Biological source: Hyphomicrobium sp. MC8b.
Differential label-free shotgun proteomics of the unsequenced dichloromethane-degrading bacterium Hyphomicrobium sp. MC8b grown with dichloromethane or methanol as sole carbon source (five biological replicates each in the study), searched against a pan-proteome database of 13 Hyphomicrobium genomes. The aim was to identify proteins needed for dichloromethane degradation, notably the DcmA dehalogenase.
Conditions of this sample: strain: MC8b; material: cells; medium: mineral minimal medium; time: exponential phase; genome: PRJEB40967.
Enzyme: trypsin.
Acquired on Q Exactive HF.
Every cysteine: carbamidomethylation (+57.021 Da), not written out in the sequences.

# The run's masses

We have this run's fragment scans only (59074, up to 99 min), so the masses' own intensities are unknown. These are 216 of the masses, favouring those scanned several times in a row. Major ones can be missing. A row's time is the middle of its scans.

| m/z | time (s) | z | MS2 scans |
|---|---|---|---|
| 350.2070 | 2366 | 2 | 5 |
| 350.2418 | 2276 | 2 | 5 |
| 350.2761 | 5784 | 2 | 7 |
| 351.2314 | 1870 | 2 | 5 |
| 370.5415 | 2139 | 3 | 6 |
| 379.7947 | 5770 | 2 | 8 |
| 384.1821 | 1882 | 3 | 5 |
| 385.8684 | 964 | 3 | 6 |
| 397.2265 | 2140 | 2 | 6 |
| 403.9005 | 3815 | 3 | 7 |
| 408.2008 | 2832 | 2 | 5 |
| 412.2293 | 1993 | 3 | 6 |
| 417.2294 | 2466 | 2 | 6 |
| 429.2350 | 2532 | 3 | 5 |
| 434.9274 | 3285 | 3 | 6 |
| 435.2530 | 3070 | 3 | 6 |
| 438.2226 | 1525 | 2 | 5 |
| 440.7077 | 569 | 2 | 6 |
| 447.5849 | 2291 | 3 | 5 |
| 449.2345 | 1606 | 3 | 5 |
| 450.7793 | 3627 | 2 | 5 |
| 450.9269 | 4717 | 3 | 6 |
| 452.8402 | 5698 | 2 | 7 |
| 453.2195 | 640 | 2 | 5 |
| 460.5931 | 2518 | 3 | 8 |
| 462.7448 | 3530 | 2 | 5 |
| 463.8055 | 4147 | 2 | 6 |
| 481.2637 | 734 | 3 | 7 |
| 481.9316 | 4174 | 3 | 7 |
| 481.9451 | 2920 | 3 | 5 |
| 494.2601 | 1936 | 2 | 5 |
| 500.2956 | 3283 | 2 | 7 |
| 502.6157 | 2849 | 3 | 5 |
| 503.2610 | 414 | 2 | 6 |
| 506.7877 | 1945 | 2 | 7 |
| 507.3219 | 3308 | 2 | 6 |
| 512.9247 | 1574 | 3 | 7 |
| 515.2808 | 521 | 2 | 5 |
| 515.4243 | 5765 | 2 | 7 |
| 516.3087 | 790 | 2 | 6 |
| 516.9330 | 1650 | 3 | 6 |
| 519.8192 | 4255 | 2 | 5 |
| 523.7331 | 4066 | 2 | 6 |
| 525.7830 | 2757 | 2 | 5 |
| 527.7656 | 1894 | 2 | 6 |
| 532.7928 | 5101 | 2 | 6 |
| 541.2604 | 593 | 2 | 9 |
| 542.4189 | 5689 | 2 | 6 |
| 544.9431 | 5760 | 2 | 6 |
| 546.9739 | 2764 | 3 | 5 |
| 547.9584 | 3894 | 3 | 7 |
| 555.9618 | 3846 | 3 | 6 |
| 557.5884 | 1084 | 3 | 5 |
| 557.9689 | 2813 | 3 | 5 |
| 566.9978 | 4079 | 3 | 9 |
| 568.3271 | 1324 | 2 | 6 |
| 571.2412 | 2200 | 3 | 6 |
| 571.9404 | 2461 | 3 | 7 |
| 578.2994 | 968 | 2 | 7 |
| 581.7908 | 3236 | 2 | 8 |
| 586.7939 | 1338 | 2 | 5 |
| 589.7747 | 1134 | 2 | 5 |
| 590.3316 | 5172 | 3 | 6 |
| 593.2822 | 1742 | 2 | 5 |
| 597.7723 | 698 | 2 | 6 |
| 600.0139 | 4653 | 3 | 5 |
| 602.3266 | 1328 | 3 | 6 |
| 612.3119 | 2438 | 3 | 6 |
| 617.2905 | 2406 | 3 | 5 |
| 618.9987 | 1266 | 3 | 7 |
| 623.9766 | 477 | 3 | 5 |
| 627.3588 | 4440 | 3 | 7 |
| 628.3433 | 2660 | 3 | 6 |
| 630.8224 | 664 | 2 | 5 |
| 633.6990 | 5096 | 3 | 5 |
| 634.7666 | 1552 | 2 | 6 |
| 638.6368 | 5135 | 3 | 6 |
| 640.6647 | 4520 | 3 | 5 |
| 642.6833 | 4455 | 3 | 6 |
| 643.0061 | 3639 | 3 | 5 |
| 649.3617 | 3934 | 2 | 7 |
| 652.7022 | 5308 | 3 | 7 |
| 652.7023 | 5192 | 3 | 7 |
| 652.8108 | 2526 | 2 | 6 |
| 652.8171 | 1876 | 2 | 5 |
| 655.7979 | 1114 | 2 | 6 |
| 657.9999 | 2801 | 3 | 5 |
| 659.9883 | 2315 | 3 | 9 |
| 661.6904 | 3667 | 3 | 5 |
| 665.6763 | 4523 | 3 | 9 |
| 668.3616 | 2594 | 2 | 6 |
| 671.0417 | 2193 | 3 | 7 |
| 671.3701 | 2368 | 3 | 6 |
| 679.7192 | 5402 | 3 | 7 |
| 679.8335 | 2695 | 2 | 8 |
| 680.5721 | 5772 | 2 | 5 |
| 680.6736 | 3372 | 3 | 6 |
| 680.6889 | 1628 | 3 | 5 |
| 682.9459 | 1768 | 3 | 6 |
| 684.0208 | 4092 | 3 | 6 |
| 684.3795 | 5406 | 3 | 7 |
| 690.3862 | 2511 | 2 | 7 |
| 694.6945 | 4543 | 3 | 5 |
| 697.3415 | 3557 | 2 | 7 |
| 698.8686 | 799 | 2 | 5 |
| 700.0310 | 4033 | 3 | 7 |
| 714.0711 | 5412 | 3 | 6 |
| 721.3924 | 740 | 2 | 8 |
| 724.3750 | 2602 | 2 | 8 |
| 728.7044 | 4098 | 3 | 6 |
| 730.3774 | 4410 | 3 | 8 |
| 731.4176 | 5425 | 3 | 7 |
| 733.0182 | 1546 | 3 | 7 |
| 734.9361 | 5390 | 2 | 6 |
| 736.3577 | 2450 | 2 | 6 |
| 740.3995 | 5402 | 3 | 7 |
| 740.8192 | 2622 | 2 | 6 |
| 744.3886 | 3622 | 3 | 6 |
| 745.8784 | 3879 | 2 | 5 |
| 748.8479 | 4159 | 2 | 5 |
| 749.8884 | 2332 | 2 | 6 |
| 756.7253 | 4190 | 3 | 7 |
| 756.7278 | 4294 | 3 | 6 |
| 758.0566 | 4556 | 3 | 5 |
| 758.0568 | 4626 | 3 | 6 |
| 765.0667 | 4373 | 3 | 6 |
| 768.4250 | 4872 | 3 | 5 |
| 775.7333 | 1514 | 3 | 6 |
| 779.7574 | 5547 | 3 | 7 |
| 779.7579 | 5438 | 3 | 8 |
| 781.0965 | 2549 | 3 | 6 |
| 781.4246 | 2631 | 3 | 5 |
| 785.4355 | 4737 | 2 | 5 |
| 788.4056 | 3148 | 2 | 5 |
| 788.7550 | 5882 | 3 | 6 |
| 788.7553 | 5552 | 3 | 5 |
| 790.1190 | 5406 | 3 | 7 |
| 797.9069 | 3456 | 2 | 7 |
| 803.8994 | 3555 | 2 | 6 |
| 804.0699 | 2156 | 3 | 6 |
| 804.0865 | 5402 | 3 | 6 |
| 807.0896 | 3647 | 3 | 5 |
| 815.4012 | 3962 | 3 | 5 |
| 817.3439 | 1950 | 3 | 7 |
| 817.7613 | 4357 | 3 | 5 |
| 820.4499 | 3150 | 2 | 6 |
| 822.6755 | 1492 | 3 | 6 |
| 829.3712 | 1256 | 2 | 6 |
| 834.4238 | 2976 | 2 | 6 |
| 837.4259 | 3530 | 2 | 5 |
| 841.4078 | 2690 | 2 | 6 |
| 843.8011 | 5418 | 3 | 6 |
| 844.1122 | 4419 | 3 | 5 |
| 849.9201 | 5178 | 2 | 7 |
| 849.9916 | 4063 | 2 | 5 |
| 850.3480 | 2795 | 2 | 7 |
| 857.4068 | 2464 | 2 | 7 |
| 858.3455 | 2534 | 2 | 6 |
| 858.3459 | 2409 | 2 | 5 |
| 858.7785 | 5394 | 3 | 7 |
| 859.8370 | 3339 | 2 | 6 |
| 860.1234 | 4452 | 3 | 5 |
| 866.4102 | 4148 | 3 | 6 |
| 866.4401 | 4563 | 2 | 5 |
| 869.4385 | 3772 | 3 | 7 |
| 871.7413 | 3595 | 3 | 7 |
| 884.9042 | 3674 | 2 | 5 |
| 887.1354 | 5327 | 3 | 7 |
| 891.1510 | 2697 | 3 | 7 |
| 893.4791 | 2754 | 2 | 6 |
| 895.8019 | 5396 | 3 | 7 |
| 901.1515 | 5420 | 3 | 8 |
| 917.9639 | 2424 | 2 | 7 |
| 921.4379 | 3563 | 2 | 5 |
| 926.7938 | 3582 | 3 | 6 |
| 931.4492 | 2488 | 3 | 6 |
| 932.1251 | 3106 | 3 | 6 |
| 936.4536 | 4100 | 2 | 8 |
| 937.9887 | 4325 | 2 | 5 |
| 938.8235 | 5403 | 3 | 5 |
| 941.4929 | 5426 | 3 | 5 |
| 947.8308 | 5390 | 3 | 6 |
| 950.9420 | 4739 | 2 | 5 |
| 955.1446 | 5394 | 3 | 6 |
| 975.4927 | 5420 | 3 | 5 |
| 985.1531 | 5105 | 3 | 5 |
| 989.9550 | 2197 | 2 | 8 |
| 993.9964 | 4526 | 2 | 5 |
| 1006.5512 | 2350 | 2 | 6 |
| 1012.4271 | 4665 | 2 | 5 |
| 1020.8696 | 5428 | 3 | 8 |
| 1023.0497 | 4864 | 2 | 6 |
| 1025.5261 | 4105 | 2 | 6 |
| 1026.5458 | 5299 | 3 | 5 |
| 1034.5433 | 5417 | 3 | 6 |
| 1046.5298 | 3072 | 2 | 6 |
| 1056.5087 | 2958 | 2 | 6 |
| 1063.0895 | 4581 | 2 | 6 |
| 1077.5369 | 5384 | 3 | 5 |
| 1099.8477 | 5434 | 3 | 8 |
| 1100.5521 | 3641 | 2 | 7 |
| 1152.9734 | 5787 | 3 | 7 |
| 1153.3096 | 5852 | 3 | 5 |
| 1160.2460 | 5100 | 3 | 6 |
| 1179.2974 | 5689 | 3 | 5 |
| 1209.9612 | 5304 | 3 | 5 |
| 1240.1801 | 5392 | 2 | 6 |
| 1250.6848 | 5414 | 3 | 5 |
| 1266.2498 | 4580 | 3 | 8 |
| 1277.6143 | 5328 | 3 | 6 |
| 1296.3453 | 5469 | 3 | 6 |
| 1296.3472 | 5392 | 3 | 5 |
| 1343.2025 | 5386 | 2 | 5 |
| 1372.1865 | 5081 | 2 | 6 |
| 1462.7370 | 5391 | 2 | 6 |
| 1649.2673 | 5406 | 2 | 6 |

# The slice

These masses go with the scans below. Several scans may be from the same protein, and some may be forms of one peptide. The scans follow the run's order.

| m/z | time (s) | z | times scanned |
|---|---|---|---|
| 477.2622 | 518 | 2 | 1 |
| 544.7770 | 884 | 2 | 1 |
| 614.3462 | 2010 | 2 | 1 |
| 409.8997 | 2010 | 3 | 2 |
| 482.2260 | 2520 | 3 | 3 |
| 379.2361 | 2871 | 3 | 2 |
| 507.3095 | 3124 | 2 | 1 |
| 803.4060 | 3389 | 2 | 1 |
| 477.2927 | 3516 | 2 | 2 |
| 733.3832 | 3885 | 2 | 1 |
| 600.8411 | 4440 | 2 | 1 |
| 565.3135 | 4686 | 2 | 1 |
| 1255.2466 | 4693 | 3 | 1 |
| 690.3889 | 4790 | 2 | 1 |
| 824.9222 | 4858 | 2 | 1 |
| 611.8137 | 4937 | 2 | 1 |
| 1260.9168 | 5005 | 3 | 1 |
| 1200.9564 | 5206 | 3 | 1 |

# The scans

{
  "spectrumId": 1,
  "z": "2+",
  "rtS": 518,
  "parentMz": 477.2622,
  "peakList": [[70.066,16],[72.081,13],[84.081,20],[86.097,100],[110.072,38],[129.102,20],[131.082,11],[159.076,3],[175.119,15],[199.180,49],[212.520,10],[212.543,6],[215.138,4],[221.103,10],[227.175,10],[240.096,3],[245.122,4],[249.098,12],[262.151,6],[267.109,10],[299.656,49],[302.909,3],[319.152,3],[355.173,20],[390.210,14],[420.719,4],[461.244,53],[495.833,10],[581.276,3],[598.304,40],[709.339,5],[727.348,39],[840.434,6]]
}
Best candidate: LLEHAQSR
Probability: 99%
Marked peaks: 86.10 imm L/I; 110.07 imm H; 175.12 y(1); 199.18 a(2); 227.18 b(2); 245.12 y(2)-NH3; 249.10 internal EH-H2O; 262.15 y(2); 267.11 internal EH; 299.66 y(5)^2; 355.17 y(6)-H2O^2; 390.21 y(3); 420.72 y(7)^2; 461.24 y(4); 581.28 y(5)-NH3; 598.30 y(5); 709.34 y(6)-H2O; 727.35 y(6); 840.43 y(7)

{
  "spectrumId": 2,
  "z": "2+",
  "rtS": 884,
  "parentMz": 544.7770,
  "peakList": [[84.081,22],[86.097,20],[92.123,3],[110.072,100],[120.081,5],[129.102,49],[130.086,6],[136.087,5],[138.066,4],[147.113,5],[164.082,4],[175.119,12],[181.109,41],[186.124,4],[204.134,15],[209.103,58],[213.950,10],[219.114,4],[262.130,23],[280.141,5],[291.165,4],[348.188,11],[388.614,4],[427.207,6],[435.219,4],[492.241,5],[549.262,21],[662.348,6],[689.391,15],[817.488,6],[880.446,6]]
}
Best candidate: HAAFLGGSGSGK
Probability: 99%
Marked peaks: 84.08 imm K-NH3; 86.10 imm L/I; 110.07 imm H; 120.08 imm F; 129.10 y(1)-H2O; 130.09 y(1)-NH3; 147.11 y(1); 181.11 a(2); 186.12 y(2)-H2O; 204.13 y(2); 209.10 b(2); 219.11 internal AF; 262.13 b(3)-H2O; 280.14 b(3); 291.17 y(3); 348.19 y(4); 427.21 b(4); 435.22 y(5); 492.24 y(6); 549.26 y(7); 662.35 y(8); 880.45 y(10)

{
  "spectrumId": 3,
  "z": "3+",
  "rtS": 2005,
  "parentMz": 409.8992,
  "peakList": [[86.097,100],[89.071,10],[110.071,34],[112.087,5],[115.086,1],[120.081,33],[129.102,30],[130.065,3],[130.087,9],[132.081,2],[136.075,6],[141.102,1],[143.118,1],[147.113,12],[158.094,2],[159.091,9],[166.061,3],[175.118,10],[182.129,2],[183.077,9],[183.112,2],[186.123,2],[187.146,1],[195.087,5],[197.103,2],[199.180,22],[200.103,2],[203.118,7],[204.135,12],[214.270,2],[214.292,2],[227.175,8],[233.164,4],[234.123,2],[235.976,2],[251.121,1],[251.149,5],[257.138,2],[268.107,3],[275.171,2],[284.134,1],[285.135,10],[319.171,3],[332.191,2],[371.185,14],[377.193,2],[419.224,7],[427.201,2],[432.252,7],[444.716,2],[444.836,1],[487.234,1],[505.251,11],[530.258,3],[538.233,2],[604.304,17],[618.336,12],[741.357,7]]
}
Best candidate: ILLFHGQSGAGK
Probability: 99%
Marked peaks: 86.10 imm L/I; 110.07 imm H; 120.08 imm F; 129.10 y(1)-H2O; 130.09 y(1)-NH3; 147.11 y(1); 186.12 y(2)-H2O; 195.09 internal HG; 199.18 a(2); 204.14 y(2); 227.18 b(2); 257.14 internal FH-CO; 275.17 y(3); 285.14 internal FH; 332.19 y(4); 371.19 y(8)^2; 419.22 y(5); 444.72 y(9)^2; 530.26 y(6)-NH3; 604.30 y(7); 741.36 y(8)

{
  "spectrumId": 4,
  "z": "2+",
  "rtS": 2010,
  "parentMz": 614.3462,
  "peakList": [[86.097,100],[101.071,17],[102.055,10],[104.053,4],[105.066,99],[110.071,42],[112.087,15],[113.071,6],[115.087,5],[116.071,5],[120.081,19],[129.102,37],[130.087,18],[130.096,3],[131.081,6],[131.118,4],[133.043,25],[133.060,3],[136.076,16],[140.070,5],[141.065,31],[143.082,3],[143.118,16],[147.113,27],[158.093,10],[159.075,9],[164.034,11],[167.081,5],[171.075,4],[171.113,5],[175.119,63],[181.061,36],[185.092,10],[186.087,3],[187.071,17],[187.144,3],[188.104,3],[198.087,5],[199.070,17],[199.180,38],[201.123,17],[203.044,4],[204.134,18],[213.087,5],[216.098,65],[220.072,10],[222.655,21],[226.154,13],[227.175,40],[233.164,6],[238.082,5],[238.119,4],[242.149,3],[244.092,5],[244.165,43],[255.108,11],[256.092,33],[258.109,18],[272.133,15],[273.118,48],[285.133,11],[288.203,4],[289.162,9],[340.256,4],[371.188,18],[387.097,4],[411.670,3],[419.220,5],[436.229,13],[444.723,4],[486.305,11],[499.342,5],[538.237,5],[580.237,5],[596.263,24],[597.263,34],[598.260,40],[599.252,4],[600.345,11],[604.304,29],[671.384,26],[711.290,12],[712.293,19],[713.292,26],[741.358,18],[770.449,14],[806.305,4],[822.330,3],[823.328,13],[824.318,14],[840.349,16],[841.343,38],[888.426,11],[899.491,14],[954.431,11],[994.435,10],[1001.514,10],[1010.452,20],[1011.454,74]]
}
Same neutral mass as scan 3, at another charge and at about the same time. The peaks in common include that scan's b(2), y(1), y(2), y(5), y(7), y(8), y(8)^2 and y(9)^2.
Best candidate: ILLFHGQSGAGK
Probability: 99%
Marked peaks: 86.10 imm L/I; 101.07 imm Q; 110.07 imm H; 120.08 imm F; 129.10 y(1)-H2O; 130.09 y(1)-NH3; 147.11 y(1); 186.09 internal GAG; 198.09 internal SGA-H2O; 199.18 a(2); 204.13 y(2); 216.10 internal SGA; 227.18 b(2); 255.11 internal GQS-H2O; 273.12 internal GQS; 340.26 b(3); 371.19 y(8)^2; 419.22 y(5); 444.72 y(9)^2; 604.30 y(7); 741.36 y(8); 888.43 y(9); 1001.51 y(10)

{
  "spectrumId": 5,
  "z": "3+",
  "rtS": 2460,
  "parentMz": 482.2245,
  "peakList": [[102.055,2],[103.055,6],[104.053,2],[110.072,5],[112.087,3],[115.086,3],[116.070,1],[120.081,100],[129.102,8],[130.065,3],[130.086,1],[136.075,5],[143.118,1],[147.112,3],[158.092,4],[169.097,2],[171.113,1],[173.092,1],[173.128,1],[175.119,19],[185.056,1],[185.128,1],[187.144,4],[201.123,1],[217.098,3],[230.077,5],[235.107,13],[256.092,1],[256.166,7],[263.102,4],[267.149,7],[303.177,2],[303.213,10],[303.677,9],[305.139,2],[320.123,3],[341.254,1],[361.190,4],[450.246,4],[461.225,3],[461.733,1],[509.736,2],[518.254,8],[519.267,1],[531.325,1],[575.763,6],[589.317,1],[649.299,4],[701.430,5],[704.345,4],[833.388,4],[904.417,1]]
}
Best candidate: FFDNAEDRFQR
Probability: 99%
Marked peaks: 102.06 imm E; 112.09 imm R-NH3; 120.08 imm F; 158.09 y(1)-NH3; 175.12 y(1); 230.08 internal DN; 235.11 internal FD-CO; 263.10 internal FD; 267.15 a(2); 303.18 y(2); 303.68 y(4)^2; 361.19 y(5)^2; 450.25 y(3); 461.23 y(7)^2; 509.74 y(8)-NH3^2; 518.25 y(8)^2; 575.76 y(9)^2; 589.32 y(4)-NH3; 649.30 y(10)^2; 704.35 y(5)-NH3; 833.39 y(6)-NH3

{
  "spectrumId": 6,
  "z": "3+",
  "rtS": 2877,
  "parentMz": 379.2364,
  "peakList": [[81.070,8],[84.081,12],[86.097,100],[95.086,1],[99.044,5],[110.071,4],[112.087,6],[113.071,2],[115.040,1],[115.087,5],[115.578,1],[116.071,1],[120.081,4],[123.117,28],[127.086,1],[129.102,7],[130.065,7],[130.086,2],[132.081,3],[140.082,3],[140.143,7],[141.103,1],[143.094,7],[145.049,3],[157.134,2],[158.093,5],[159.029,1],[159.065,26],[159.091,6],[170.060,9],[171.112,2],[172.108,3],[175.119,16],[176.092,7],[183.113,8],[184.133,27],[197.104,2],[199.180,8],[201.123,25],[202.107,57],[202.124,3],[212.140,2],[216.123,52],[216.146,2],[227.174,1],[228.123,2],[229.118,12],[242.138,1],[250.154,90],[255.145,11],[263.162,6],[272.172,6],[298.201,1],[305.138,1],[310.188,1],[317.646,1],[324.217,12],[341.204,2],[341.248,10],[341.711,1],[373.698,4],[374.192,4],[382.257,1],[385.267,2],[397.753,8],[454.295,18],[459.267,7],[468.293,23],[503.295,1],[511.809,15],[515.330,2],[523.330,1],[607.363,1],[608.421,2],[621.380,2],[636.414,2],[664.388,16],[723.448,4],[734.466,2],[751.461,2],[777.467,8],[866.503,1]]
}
Best candidate: LDLLGRPVPR
Probability: 99%
Marked peaks: 86.10 imm L/I; 112.09 imm R-NH3; 158.09 y(1)-NH3; 175.12 y(1); 201.12 a(2); 229.12 b(2); 255.15 y(2)-NH3; 272.17 y(2); 397.75 y(7)^2; 454.30 y(8)^2; 468.29 y(4); 503.30 y(9)-NH3^2; 511.81 y(9)^2; 607.36 y(5)-NH3; 664.39 y(6)-NH3; 777.47 y(7)-NH3

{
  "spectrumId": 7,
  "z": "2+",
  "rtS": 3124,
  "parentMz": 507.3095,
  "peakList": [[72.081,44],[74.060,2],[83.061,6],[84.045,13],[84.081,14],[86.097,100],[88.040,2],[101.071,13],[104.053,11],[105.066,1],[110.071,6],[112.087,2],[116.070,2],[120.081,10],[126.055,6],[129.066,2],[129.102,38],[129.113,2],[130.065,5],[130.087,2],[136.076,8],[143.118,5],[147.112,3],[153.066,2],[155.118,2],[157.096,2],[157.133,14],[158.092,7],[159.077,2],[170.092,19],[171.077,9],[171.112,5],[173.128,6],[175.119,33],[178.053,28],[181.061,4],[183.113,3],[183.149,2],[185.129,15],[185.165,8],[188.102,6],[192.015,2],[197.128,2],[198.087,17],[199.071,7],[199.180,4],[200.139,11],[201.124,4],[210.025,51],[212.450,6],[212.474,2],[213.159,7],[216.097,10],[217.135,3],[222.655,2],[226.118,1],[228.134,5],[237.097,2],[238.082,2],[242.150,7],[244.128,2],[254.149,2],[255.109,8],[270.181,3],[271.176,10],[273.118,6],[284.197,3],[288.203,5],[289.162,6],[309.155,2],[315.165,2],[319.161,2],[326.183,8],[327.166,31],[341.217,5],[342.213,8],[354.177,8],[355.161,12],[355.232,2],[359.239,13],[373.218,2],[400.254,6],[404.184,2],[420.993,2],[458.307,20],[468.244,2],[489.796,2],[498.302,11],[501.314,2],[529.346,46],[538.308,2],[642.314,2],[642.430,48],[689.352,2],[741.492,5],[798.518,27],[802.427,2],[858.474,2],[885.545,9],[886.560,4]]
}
Best candidate: QSGVLAVALR
Probability: 99%
Marked peaks: 72.08 imm V; 84.05 imm Q-NH3; 86.10 imm L/I; 101.07 a(1); 112.09 imm R-NH3; 129.10 internal GV-CO; 129.11 imm R; 143.12 internal AV-CO; 157.10 internal GV; 157.13 internal LA-CO; 158.09 y(1)-NH3; 171.11 internal AV; 175.12 y(1); 185.13 internal LA; 185.17 internal VL-CO; 188.10 a(2); 198.09 b(2)-H2O; 199.07 b(2)-NH3; 213.16 internal VL; 216.10 b(2); 226.12 internal SGV-H2O; 242.15 internal AVA; 244.13 internal SGV; 255.11 b(3)-H2O; 270.18 internal GVL; 271.18 y(2)-NH3; 273.12 b(3); 284.20 internal VLA; 288.20 y(2); 341.22 internal GVLA; 342.21 y(3)-NH3; 354.18 b(4)-H2O; 355.16 b(4)-NH3; 355.23 internal LAVA; 359.24 y(3); 458.31 y(4); 468.24 b(5)-NH3; 498.30 parent-H2O^2; 529.35 y(5); 642.43 y(6); 741.49 y(7); 798.52 y(8); 885.55 y(9)

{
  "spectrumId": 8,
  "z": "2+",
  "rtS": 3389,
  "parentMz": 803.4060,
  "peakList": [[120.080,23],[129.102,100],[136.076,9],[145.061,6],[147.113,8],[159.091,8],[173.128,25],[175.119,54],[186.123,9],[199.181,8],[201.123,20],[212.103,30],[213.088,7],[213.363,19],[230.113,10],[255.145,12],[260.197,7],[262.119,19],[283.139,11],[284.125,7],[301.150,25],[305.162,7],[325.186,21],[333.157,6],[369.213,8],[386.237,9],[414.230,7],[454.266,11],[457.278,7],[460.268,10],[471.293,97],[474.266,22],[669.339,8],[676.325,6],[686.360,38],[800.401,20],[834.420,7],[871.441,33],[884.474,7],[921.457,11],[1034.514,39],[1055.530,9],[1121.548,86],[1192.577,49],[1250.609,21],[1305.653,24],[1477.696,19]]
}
Best candidate: KGDLASYANPEVWR
Probability: 99%
Marked peaks: 136.08 imm Y; 159.09 imm W; 175.12 y(1); 186.12 b(2); 212.10 internal NP; 283.14 b(3)-H2O; 284.13 b(3)-NH3; 301.15 b(3); 386.24 a(4); 414.23 b(4); 460.27 y(3); 669.34 y(5)-NH3; 686.36 y(5); 800.40 y(6); 871.44 y(7); 1034.51 y(8); 1121.55 y(9); 1192.58 y(10); 1305.65 y(11); 1477.70 y(13)

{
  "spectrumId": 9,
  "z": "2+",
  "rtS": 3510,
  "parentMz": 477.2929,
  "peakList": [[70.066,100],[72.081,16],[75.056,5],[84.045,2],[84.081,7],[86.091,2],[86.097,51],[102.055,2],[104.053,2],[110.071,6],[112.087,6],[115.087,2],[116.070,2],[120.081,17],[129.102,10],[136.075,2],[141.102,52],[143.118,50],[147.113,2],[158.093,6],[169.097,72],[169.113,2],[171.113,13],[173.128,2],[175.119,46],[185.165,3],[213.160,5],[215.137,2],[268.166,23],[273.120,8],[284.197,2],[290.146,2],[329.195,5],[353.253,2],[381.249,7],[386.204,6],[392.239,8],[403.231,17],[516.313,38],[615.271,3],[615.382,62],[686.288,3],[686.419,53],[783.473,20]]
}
Best candidate: GIPAVLIDR
Probability: 99%
Marked peaks: 70.07 imm P; 72.08 imm V; 86.10 imm L/I; 112.09 imm R-NH3; 141.10 internal PA-CO; 143.12 a(2); 158.09 y(1)-NH3; 169.10 internal PA; 171.11 b(2); 175.12 y(1); 185.17 internal VL-CO; 213.16 internal VL; 268.17 b(3); 273.12 y(2)-NH3; 284.20 internal AVL; 290.15 y(2); 381.25 internal IPAV; 386.20 y(3)-NH3; 392.24 y(7)^2; 403.23 y(3); 516.31 y(4); 615.38 y(5); 686.42 y(6); 783.47 y(7)

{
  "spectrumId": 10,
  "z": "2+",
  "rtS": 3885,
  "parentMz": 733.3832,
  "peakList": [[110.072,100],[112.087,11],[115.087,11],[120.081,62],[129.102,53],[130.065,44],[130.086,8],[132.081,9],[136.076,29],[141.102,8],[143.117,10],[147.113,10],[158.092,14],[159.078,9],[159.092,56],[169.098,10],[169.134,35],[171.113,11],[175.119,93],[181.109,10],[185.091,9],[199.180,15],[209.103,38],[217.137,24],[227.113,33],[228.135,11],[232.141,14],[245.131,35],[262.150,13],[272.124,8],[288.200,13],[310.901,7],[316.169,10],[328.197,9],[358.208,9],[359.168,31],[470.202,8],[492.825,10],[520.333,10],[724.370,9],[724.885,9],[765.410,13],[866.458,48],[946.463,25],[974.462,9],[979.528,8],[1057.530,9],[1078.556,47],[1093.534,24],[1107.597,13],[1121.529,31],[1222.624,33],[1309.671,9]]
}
Best candidate: SRDQITSWFIGR
Probability: 99%
Marked peaks: 112.09 imm R-NH3; 120.08 imm F; 143.12 internal IG-CO; 158.09 y(1)-NH3; 159.09 imm W; 171.11 internal IG; 175.12 y(1); 227.11 b(2)-NH3; 232.14 y(2); 328.20 y(3)-NH3; 359.17 b(3); 470.20 b(4)-NH3; 724.37 parent-H2O^2; 765.41 y(6); 866.46 y(7); 974.46 b(8); 979.53 y(8); 1107.60 y(9); 1121.53 b(9); 1222.62 y(10)

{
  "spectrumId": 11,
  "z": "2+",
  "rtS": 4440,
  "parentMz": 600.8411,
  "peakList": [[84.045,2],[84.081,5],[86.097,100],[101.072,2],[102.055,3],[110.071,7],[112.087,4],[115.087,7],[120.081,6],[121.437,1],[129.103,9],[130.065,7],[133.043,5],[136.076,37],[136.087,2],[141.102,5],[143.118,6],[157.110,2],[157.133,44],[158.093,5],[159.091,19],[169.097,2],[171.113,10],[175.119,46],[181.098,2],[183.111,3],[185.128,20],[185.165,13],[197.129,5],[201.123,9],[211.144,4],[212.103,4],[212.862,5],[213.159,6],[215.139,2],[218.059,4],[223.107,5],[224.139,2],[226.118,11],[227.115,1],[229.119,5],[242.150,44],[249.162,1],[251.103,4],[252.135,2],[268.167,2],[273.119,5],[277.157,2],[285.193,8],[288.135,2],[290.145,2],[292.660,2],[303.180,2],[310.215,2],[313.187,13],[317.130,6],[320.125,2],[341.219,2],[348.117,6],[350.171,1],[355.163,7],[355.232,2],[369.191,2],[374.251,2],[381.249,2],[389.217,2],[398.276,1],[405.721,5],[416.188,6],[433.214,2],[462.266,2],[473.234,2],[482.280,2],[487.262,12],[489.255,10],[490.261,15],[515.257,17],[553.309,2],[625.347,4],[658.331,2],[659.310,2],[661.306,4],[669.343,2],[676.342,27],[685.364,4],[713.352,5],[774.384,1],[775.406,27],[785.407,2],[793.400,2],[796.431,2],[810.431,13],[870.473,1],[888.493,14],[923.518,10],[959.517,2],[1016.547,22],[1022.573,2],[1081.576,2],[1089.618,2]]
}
Best candidate: ALGALVWTVDR
Probability: 99%
Marked peaks: 86.10 imm L/I; 112.09 imm R-NH3; 143.12 internal LG-CO; 157.11 y(1)-H2O; 157.13 a(2); 158.09 y(1)-NH3; 159.09 imm W; 171.11 internal LG; 175.12 y(1); 183.11 internal TV-H2O; 185.13 b(2); 185.17 internal LV-CO; 201.12 internal TV; 213.16 internal LV; 224.14 b(3)-H2O; 242.15 b(3); 273.12 y(2)-NH3; 285.19 a(4); 288.14 internal WT; 290.15 y(2); 313.19 b(4); 341.22 internal GALV; 355.23 internal LGAL; 389.22 y(3); 473.23 y(4)-NH3; 490.26 y(4); 658.33 y(5)-H2O; 659.31 y(5)-NH3; 676.34 y(5); 775.41 y(6); 870.47 y(7)-H2O; 888.49 y(7); 1016.55 y(9)

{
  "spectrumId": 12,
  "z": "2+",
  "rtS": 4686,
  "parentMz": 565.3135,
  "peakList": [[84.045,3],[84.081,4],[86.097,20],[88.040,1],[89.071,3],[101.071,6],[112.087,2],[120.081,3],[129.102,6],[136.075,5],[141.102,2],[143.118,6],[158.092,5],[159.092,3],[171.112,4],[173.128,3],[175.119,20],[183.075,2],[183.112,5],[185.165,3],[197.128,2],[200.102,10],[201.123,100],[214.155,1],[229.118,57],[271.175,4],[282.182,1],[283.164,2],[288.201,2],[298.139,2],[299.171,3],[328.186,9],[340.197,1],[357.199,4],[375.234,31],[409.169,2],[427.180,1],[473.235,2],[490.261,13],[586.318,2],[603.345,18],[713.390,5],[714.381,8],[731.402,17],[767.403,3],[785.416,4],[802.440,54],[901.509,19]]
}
Best candidate: DLVAQLDSLR
Probability: 99%
Marked peaks: 84.05 imm Q-NH3; 86.10 imm L/I; 88.04 a(1); 101.07 imm Q; 112.09 imm R-NH3; 143.12 internal VA-CO; 158.09 y(1)-NH3; 171.11 internal VA; 175.12 y(1); 200.10 internal AQ; 201.12 a(2); 229.12 b(2); 271.18 y(2)-NH3; 288.20 y(2); 299.17 internal VAQ; 328.19 b(3); 357.20 y(6)-H2O^2; 375.23 y(3); 473.24 y(4)-NH3; 490.26 y(4); 586.32 y(5)-NH3; 603.35 y(5); 713.39 y(6)-H2O; 714.38 y(6)-NH3; 731.40 y(6); 785.42 y(7)-NH3; 802.44 y(7); 901.51 y(8)

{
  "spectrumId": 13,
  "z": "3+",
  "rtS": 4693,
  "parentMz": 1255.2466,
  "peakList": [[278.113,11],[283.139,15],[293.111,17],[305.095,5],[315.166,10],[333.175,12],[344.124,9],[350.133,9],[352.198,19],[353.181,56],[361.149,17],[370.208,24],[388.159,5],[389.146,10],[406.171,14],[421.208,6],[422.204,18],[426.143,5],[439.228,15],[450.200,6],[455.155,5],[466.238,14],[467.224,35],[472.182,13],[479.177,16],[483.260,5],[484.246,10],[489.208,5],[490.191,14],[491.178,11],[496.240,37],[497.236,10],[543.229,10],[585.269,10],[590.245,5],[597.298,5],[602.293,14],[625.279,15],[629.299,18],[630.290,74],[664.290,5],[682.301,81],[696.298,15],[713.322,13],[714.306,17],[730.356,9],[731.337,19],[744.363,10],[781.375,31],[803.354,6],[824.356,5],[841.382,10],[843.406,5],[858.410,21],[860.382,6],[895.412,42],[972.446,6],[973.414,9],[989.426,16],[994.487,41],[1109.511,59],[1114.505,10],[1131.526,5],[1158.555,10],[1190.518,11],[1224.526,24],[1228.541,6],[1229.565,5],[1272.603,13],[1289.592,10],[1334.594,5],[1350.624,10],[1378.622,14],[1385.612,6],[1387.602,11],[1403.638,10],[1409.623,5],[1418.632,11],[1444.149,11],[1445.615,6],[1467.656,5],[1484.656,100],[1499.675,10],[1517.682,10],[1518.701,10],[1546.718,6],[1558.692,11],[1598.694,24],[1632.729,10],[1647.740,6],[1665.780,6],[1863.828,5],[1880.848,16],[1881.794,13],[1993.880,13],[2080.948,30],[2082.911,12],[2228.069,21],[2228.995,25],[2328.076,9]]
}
Best candidate: not identified

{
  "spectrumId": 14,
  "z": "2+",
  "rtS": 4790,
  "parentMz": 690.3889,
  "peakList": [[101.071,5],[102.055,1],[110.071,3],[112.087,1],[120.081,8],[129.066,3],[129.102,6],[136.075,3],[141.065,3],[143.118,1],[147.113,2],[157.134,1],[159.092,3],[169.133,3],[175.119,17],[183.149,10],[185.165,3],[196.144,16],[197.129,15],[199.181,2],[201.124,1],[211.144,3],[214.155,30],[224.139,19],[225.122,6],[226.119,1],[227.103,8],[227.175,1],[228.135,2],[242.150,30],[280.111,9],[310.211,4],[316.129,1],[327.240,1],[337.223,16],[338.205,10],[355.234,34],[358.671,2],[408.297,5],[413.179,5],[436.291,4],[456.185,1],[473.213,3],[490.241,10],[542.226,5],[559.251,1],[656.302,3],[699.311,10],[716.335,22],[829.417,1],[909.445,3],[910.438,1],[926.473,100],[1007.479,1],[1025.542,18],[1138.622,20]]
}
Best candidate: QLLVPIPEWER
Probability: 99%
Marked peaks: 101.07 a(1); 102.06 imm E; 112.09 imm R-NH3; 159.09 imm W; 169.13 internal VP-CO; 175.12 y(1); 183.15 internal PI-CO; 197.13 internal VP; 199.18 internal LL-CO; 211.14 internal PI; 214.16 a(2); 224.14 b(2)-H2O; 225.12 b(2)-NH3; 227.10 internal PE; 227.18 internal LL; 242.15 b(2); 310.21 internal LVP; 316.13 internal EW; 327.24 a(3); 337.22 b(3)-H2O; 338.21 b(3)-NH3; 355.23 b(3); 358.67 y(5)^2; 413.18 internal PEW; 436.29 b(4)-H2O; 473.21 y(3)-NH3; 490.24 y(3); 542.23 internal PEWE; 699.31 y(5)-NH3; 716.34 y(5); 829.42 y(6); 909.45 y(7)-NH3; 926.47 y(7); 1025.54 y(8); 1138.62 y(9)

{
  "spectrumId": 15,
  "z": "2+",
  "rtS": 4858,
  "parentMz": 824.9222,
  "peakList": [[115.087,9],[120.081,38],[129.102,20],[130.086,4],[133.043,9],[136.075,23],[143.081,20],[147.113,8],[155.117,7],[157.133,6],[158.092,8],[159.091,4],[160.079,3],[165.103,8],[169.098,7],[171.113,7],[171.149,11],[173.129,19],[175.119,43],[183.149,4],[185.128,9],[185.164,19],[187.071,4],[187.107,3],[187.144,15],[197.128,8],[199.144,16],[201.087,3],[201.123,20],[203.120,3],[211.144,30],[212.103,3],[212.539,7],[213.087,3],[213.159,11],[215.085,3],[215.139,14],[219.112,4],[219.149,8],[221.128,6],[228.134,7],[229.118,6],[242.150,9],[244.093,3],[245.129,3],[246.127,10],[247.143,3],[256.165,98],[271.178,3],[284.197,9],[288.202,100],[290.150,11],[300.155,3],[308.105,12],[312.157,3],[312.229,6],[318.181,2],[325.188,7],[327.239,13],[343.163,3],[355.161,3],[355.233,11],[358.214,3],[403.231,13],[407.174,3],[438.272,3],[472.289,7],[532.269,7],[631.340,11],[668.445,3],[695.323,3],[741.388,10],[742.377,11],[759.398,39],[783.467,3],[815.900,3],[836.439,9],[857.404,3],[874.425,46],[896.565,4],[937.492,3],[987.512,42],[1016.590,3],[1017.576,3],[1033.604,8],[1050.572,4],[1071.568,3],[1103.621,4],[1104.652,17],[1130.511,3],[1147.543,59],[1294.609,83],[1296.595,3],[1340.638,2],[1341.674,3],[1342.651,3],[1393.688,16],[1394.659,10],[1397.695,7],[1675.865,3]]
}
Best candidate: AALVFCIDQVEDLR
Probability: 99%
Marked peaks: 115.09 a(2); 120.08 imm F; 133.04 imm C(cam); 143.08 b(2); 157.13 internal AL-CO; 158.09 y(1)-NH3; 175.12 y(1); 185.13 internal AL; 185.16 internal LV-CO; 201.12 internal ID-CO; 213.16 internal LV; 219.15 internal VF-CO; 228.13 internal QV; 229.12 internal ID; 244.09 internal DQ; 247.14 internal VF; 256.17 b(3); 271.18 y(2)-NH3; 284.20 internal ALV; 288.20 y(2); 308.11 internal FC; 327.24 a(4); 343.16 internal DQV; 355.23 b(4); 403.23 y(3); 407.17 internal VFC; 532.27 y(4); 631.34 y(5); 741.39 y(6)-H2O; 742.38 y(6)-NH3; 759.40 y(6); 857.40 y(7)-NH3; 874.43 y(7); 987.51 y(8); 1130.51 y(9)-NH3; 1147.54 y(9); 1294.61 y(10); 1393.69 y(11)

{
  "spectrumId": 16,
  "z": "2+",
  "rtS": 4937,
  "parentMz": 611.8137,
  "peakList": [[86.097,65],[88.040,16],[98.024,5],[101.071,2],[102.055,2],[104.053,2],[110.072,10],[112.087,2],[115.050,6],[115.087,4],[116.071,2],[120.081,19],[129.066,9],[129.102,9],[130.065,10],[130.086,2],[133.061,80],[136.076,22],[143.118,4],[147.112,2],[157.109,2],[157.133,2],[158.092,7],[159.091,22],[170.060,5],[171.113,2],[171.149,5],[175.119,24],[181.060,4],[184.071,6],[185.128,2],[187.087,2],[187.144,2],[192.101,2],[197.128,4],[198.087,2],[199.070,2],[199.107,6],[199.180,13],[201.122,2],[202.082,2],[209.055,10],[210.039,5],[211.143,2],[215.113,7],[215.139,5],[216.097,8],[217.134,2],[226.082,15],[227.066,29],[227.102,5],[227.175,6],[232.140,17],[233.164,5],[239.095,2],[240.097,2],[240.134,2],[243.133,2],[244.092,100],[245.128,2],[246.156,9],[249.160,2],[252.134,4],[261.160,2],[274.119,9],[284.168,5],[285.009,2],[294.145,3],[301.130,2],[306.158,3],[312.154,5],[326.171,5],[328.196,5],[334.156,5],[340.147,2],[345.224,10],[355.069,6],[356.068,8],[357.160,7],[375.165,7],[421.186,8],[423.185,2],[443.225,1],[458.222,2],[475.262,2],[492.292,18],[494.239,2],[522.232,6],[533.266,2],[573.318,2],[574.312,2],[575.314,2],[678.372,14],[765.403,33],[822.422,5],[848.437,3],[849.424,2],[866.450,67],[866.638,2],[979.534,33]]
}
Compared with scan 10, this peptide measures about 243.14 Da lighter. The peaks in common include scan 10's y(1), y(2), y(6), y(7) and y(8).
Best candidate: DQITSWFIGR
Probability: 99%
Marked peaks: 86.10 imm L/I; 88.04 a(1); 101.07 imm Q; 112.09 imm R-NH3; 120.08 imm F; 143.12 internal IG-CO; 157.11 y(1)-H2O; 158.09 y(1)-NH3; 159.09 imm W; 171.11 internal IG; 175.12 y(1); 187.14 internal IT-CO; 197.13 internal IT-H2O; 215.11 y(2)-NH3; 215.14 internal IT; 216.10 a(2); 226.08 b(2)-H2O; 227.07 b(2)-NH3; 232.14 y(2); 233.16 internal FI-CO; 244.09 b(2); 261.16 internal FI; 274.12 internal SW; 306.16 internal WF-CO; 328.20 y(3)-NH3; 334.16 internal WF; 340.15 b(3)-NH3; 345.22 y(3); 375.17 internal TSW; 421.19 internal SWF; 458.22 b(4); 475.26 y(4)-NH3; 492.29 y(4); 522.23 internal TSWF; 678.37 y(5); 765.40 y(6); 848.44 y(7)-H2O; 849.42 y(7)-NH3; 866.45 y(7); 979.53 y(8)

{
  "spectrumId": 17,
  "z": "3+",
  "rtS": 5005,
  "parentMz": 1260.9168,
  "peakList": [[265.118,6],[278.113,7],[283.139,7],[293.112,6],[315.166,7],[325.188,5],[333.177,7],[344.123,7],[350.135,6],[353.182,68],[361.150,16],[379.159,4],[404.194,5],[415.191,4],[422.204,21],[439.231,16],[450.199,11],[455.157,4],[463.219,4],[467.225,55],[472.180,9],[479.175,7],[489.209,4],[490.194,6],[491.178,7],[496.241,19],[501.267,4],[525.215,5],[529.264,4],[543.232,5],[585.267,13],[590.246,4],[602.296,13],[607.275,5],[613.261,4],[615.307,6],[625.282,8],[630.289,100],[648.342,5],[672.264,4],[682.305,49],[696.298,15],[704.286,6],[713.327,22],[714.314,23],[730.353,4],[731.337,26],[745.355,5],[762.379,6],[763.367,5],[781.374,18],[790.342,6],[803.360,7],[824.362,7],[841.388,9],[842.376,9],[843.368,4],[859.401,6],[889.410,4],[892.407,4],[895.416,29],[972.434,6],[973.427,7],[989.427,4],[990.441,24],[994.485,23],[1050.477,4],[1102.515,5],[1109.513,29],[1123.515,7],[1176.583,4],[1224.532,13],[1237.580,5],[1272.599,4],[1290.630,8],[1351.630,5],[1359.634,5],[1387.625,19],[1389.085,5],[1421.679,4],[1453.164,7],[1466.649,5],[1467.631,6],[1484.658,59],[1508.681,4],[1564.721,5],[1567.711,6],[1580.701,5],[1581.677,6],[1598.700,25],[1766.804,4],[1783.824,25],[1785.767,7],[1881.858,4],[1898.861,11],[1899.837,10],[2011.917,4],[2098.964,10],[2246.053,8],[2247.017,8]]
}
Best candidate: NLQNYTQMGGSLEVFSLDGKNPYDDVNVGEYEKG
Probability: 99%
Marked peaks: 315.17 y(3)-H2O; 333.18 y(3); 350.14 internal GEY; 361.15 internal NYT-H2O; 379.16 internal NYT; 415.19 internal DGKN; 463.22 internal EVFS; 479.18 internal GEYE; 490.19 internal NPYD; 491.18 internal PYDD; 496.24 y(4); 590.25 internal PYDDV; 607.28 y(5)-H2O; 625.28 y(5); 682.31 y(6); 704.29 internal PYDDVN; 763.37 y(7)-H2O; 781.37 y(7); 892.41 y(16)^2; 895.42 y(8); 994.49 y(9); 1050.48 b(9); 1109.51 y(10); 1123.52 y(20)^2; 1224.53 y(11); 1237.58 y(22)^2; 1466.65 y(13)-H2O; 1467.63 y(13)-NH3; 1484.66 y(13); 1580.70 y(14)-H2O; 1581.68 y(14)-NH3; 1598.70 y(14); 1766.80 y(16)-NH3; 1783.82 y(16); 1898.86 y(17); 2011.92 y(18); 2098.96 y(19); 2246.05 y(20)

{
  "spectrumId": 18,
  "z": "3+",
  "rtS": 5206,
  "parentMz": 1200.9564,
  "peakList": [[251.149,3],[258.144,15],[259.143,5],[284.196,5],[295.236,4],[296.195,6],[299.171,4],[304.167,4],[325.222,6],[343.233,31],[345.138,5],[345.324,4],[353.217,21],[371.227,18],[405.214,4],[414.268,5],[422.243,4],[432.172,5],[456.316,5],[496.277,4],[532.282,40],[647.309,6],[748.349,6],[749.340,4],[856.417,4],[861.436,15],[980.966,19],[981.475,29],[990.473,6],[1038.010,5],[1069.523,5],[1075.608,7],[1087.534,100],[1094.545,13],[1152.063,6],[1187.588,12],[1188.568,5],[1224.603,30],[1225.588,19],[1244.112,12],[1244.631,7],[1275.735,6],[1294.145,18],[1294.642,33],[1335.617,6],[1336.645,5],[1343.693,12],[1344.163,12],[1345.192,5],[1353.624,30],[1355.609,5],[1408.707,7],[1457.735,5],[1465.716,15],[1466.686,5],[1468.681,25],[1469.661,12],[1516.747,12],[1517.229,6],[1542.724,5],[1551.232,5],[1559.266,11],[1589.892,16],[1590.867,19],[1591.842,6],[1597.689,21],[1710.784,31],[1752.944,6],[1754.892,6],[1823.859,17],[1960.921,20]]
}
Best candidate: ILGSLSTNEVTLADLIHLLEDEHPELTDQTQR
Probability: 99%
Marked peaks: 251.15 internal IH; 258.14 internal LGS; 284.20 b(3); 343.23 a(4); 345.14 internal TNE; 353.22 b(4)-H2O; 371.23 b(4); 432.17 internal STNE; 532.28 y(4); 647.31 y(5); 748.35 y(6); 861.44 y(7); 980.97 y(16)^2; 981.48 y(16)^2 13C; 990.47 y(8); 1069.52 y(9)-H2O; 1087.53 y(9); 1224.60 y(10); 1294.15 y(22)^2; 1294.64 y(22)^2 13C; 1335.62 y(11)-H2O; 1343.69 y(23)^2; 1353.62 y(11); 1468.68 y(12); 1559.27 y(27)^2; 1597.69 y(13); 1710.78 y(14); 1823.86 y(15); 1960.92 y(16)

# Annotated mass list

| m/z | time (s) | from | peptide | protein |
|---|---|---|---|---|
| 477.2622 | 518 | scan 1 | LLEHAQSR | Sigma 54 interacting domain-containing protein (N0B208) |
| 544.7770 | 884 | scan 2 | HAAFLGGSGSGK | Sigma 54 interacting domain-containing protein (N0B208) |
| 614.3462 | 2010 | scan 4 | ILLFHGQSGAGK | Sigma 54 interacting domain-containing protein (N0B208) |
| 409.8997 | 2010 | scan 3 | ILLFHGQSGAGK | Sigma 54 interacting domain-containing protein (N0B208) |
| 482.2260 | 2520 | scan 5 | FFDNAEDRFQR | Sigma 54 interacting domain-containing protein (N0B208) |
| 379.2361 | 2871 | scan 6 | LDLLGRPVPR | Sigma 54 interacting domain-containing protein (N0B208) |
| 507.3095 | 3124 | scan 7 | QSGVLAVALR | Sigma 54 interacting domain-containing protein (N0B208) |
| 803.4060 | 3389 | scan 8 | KGDLASYANPEVWR | Sigma 54 interacting domain-containing protein (N0B208) |
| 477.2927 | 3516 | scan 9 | GIPAVLIDR | Sigma 54 interacting domain-containing protein (N0B208) |
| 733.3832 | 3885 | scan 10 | SRDQITSWFIGR | Sigma 54 interacting domain-containing protein (N0B208) |
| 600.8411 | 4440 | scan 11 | ALGALVWTVDR | Sigma 54 interacting domain-containing protein (N0B208) |
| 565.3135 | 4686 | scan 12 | DLVAQLDSLR | Sigma 54 interacting domain-containing protein (N0B208) |
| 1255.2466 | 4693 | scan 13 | unassigned | - |
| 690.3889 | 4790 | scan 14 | QLLVPIPEWER | Sigma 54 interacting domain-containing protein (N0B208) |
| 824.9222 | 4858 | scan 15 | AALVFCIDQVEDLR | Sigma 54 interacting domain-containing protein (N0B208) |
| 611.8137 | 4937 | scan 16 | DQITSWFIGR | Sigma 54 interacting domain-containing protein (N0B208) |
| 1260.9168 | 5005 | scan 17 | NLQNYTQMGGSLEVFSLDGKNPYDDVNVGEYEKG | - |
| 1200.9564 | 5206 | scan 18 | ILGSLSTNEVTLADLIHLLEDEHPELTDQTQR | a variant or close relative of Sigma 54 interacting domain-containing protein (N0B208) |

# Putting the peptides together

- Scans 1, 2, 3, 4, 5, 6, 7, 8, 9, 10, 11, 12, 14, 15, 16 and 18: 15 peptides of Sigma 54 interacting domain-containing protein (HYPDE_22778, N0B208, Hyphomicrobium denitrificans) or of its close relatives.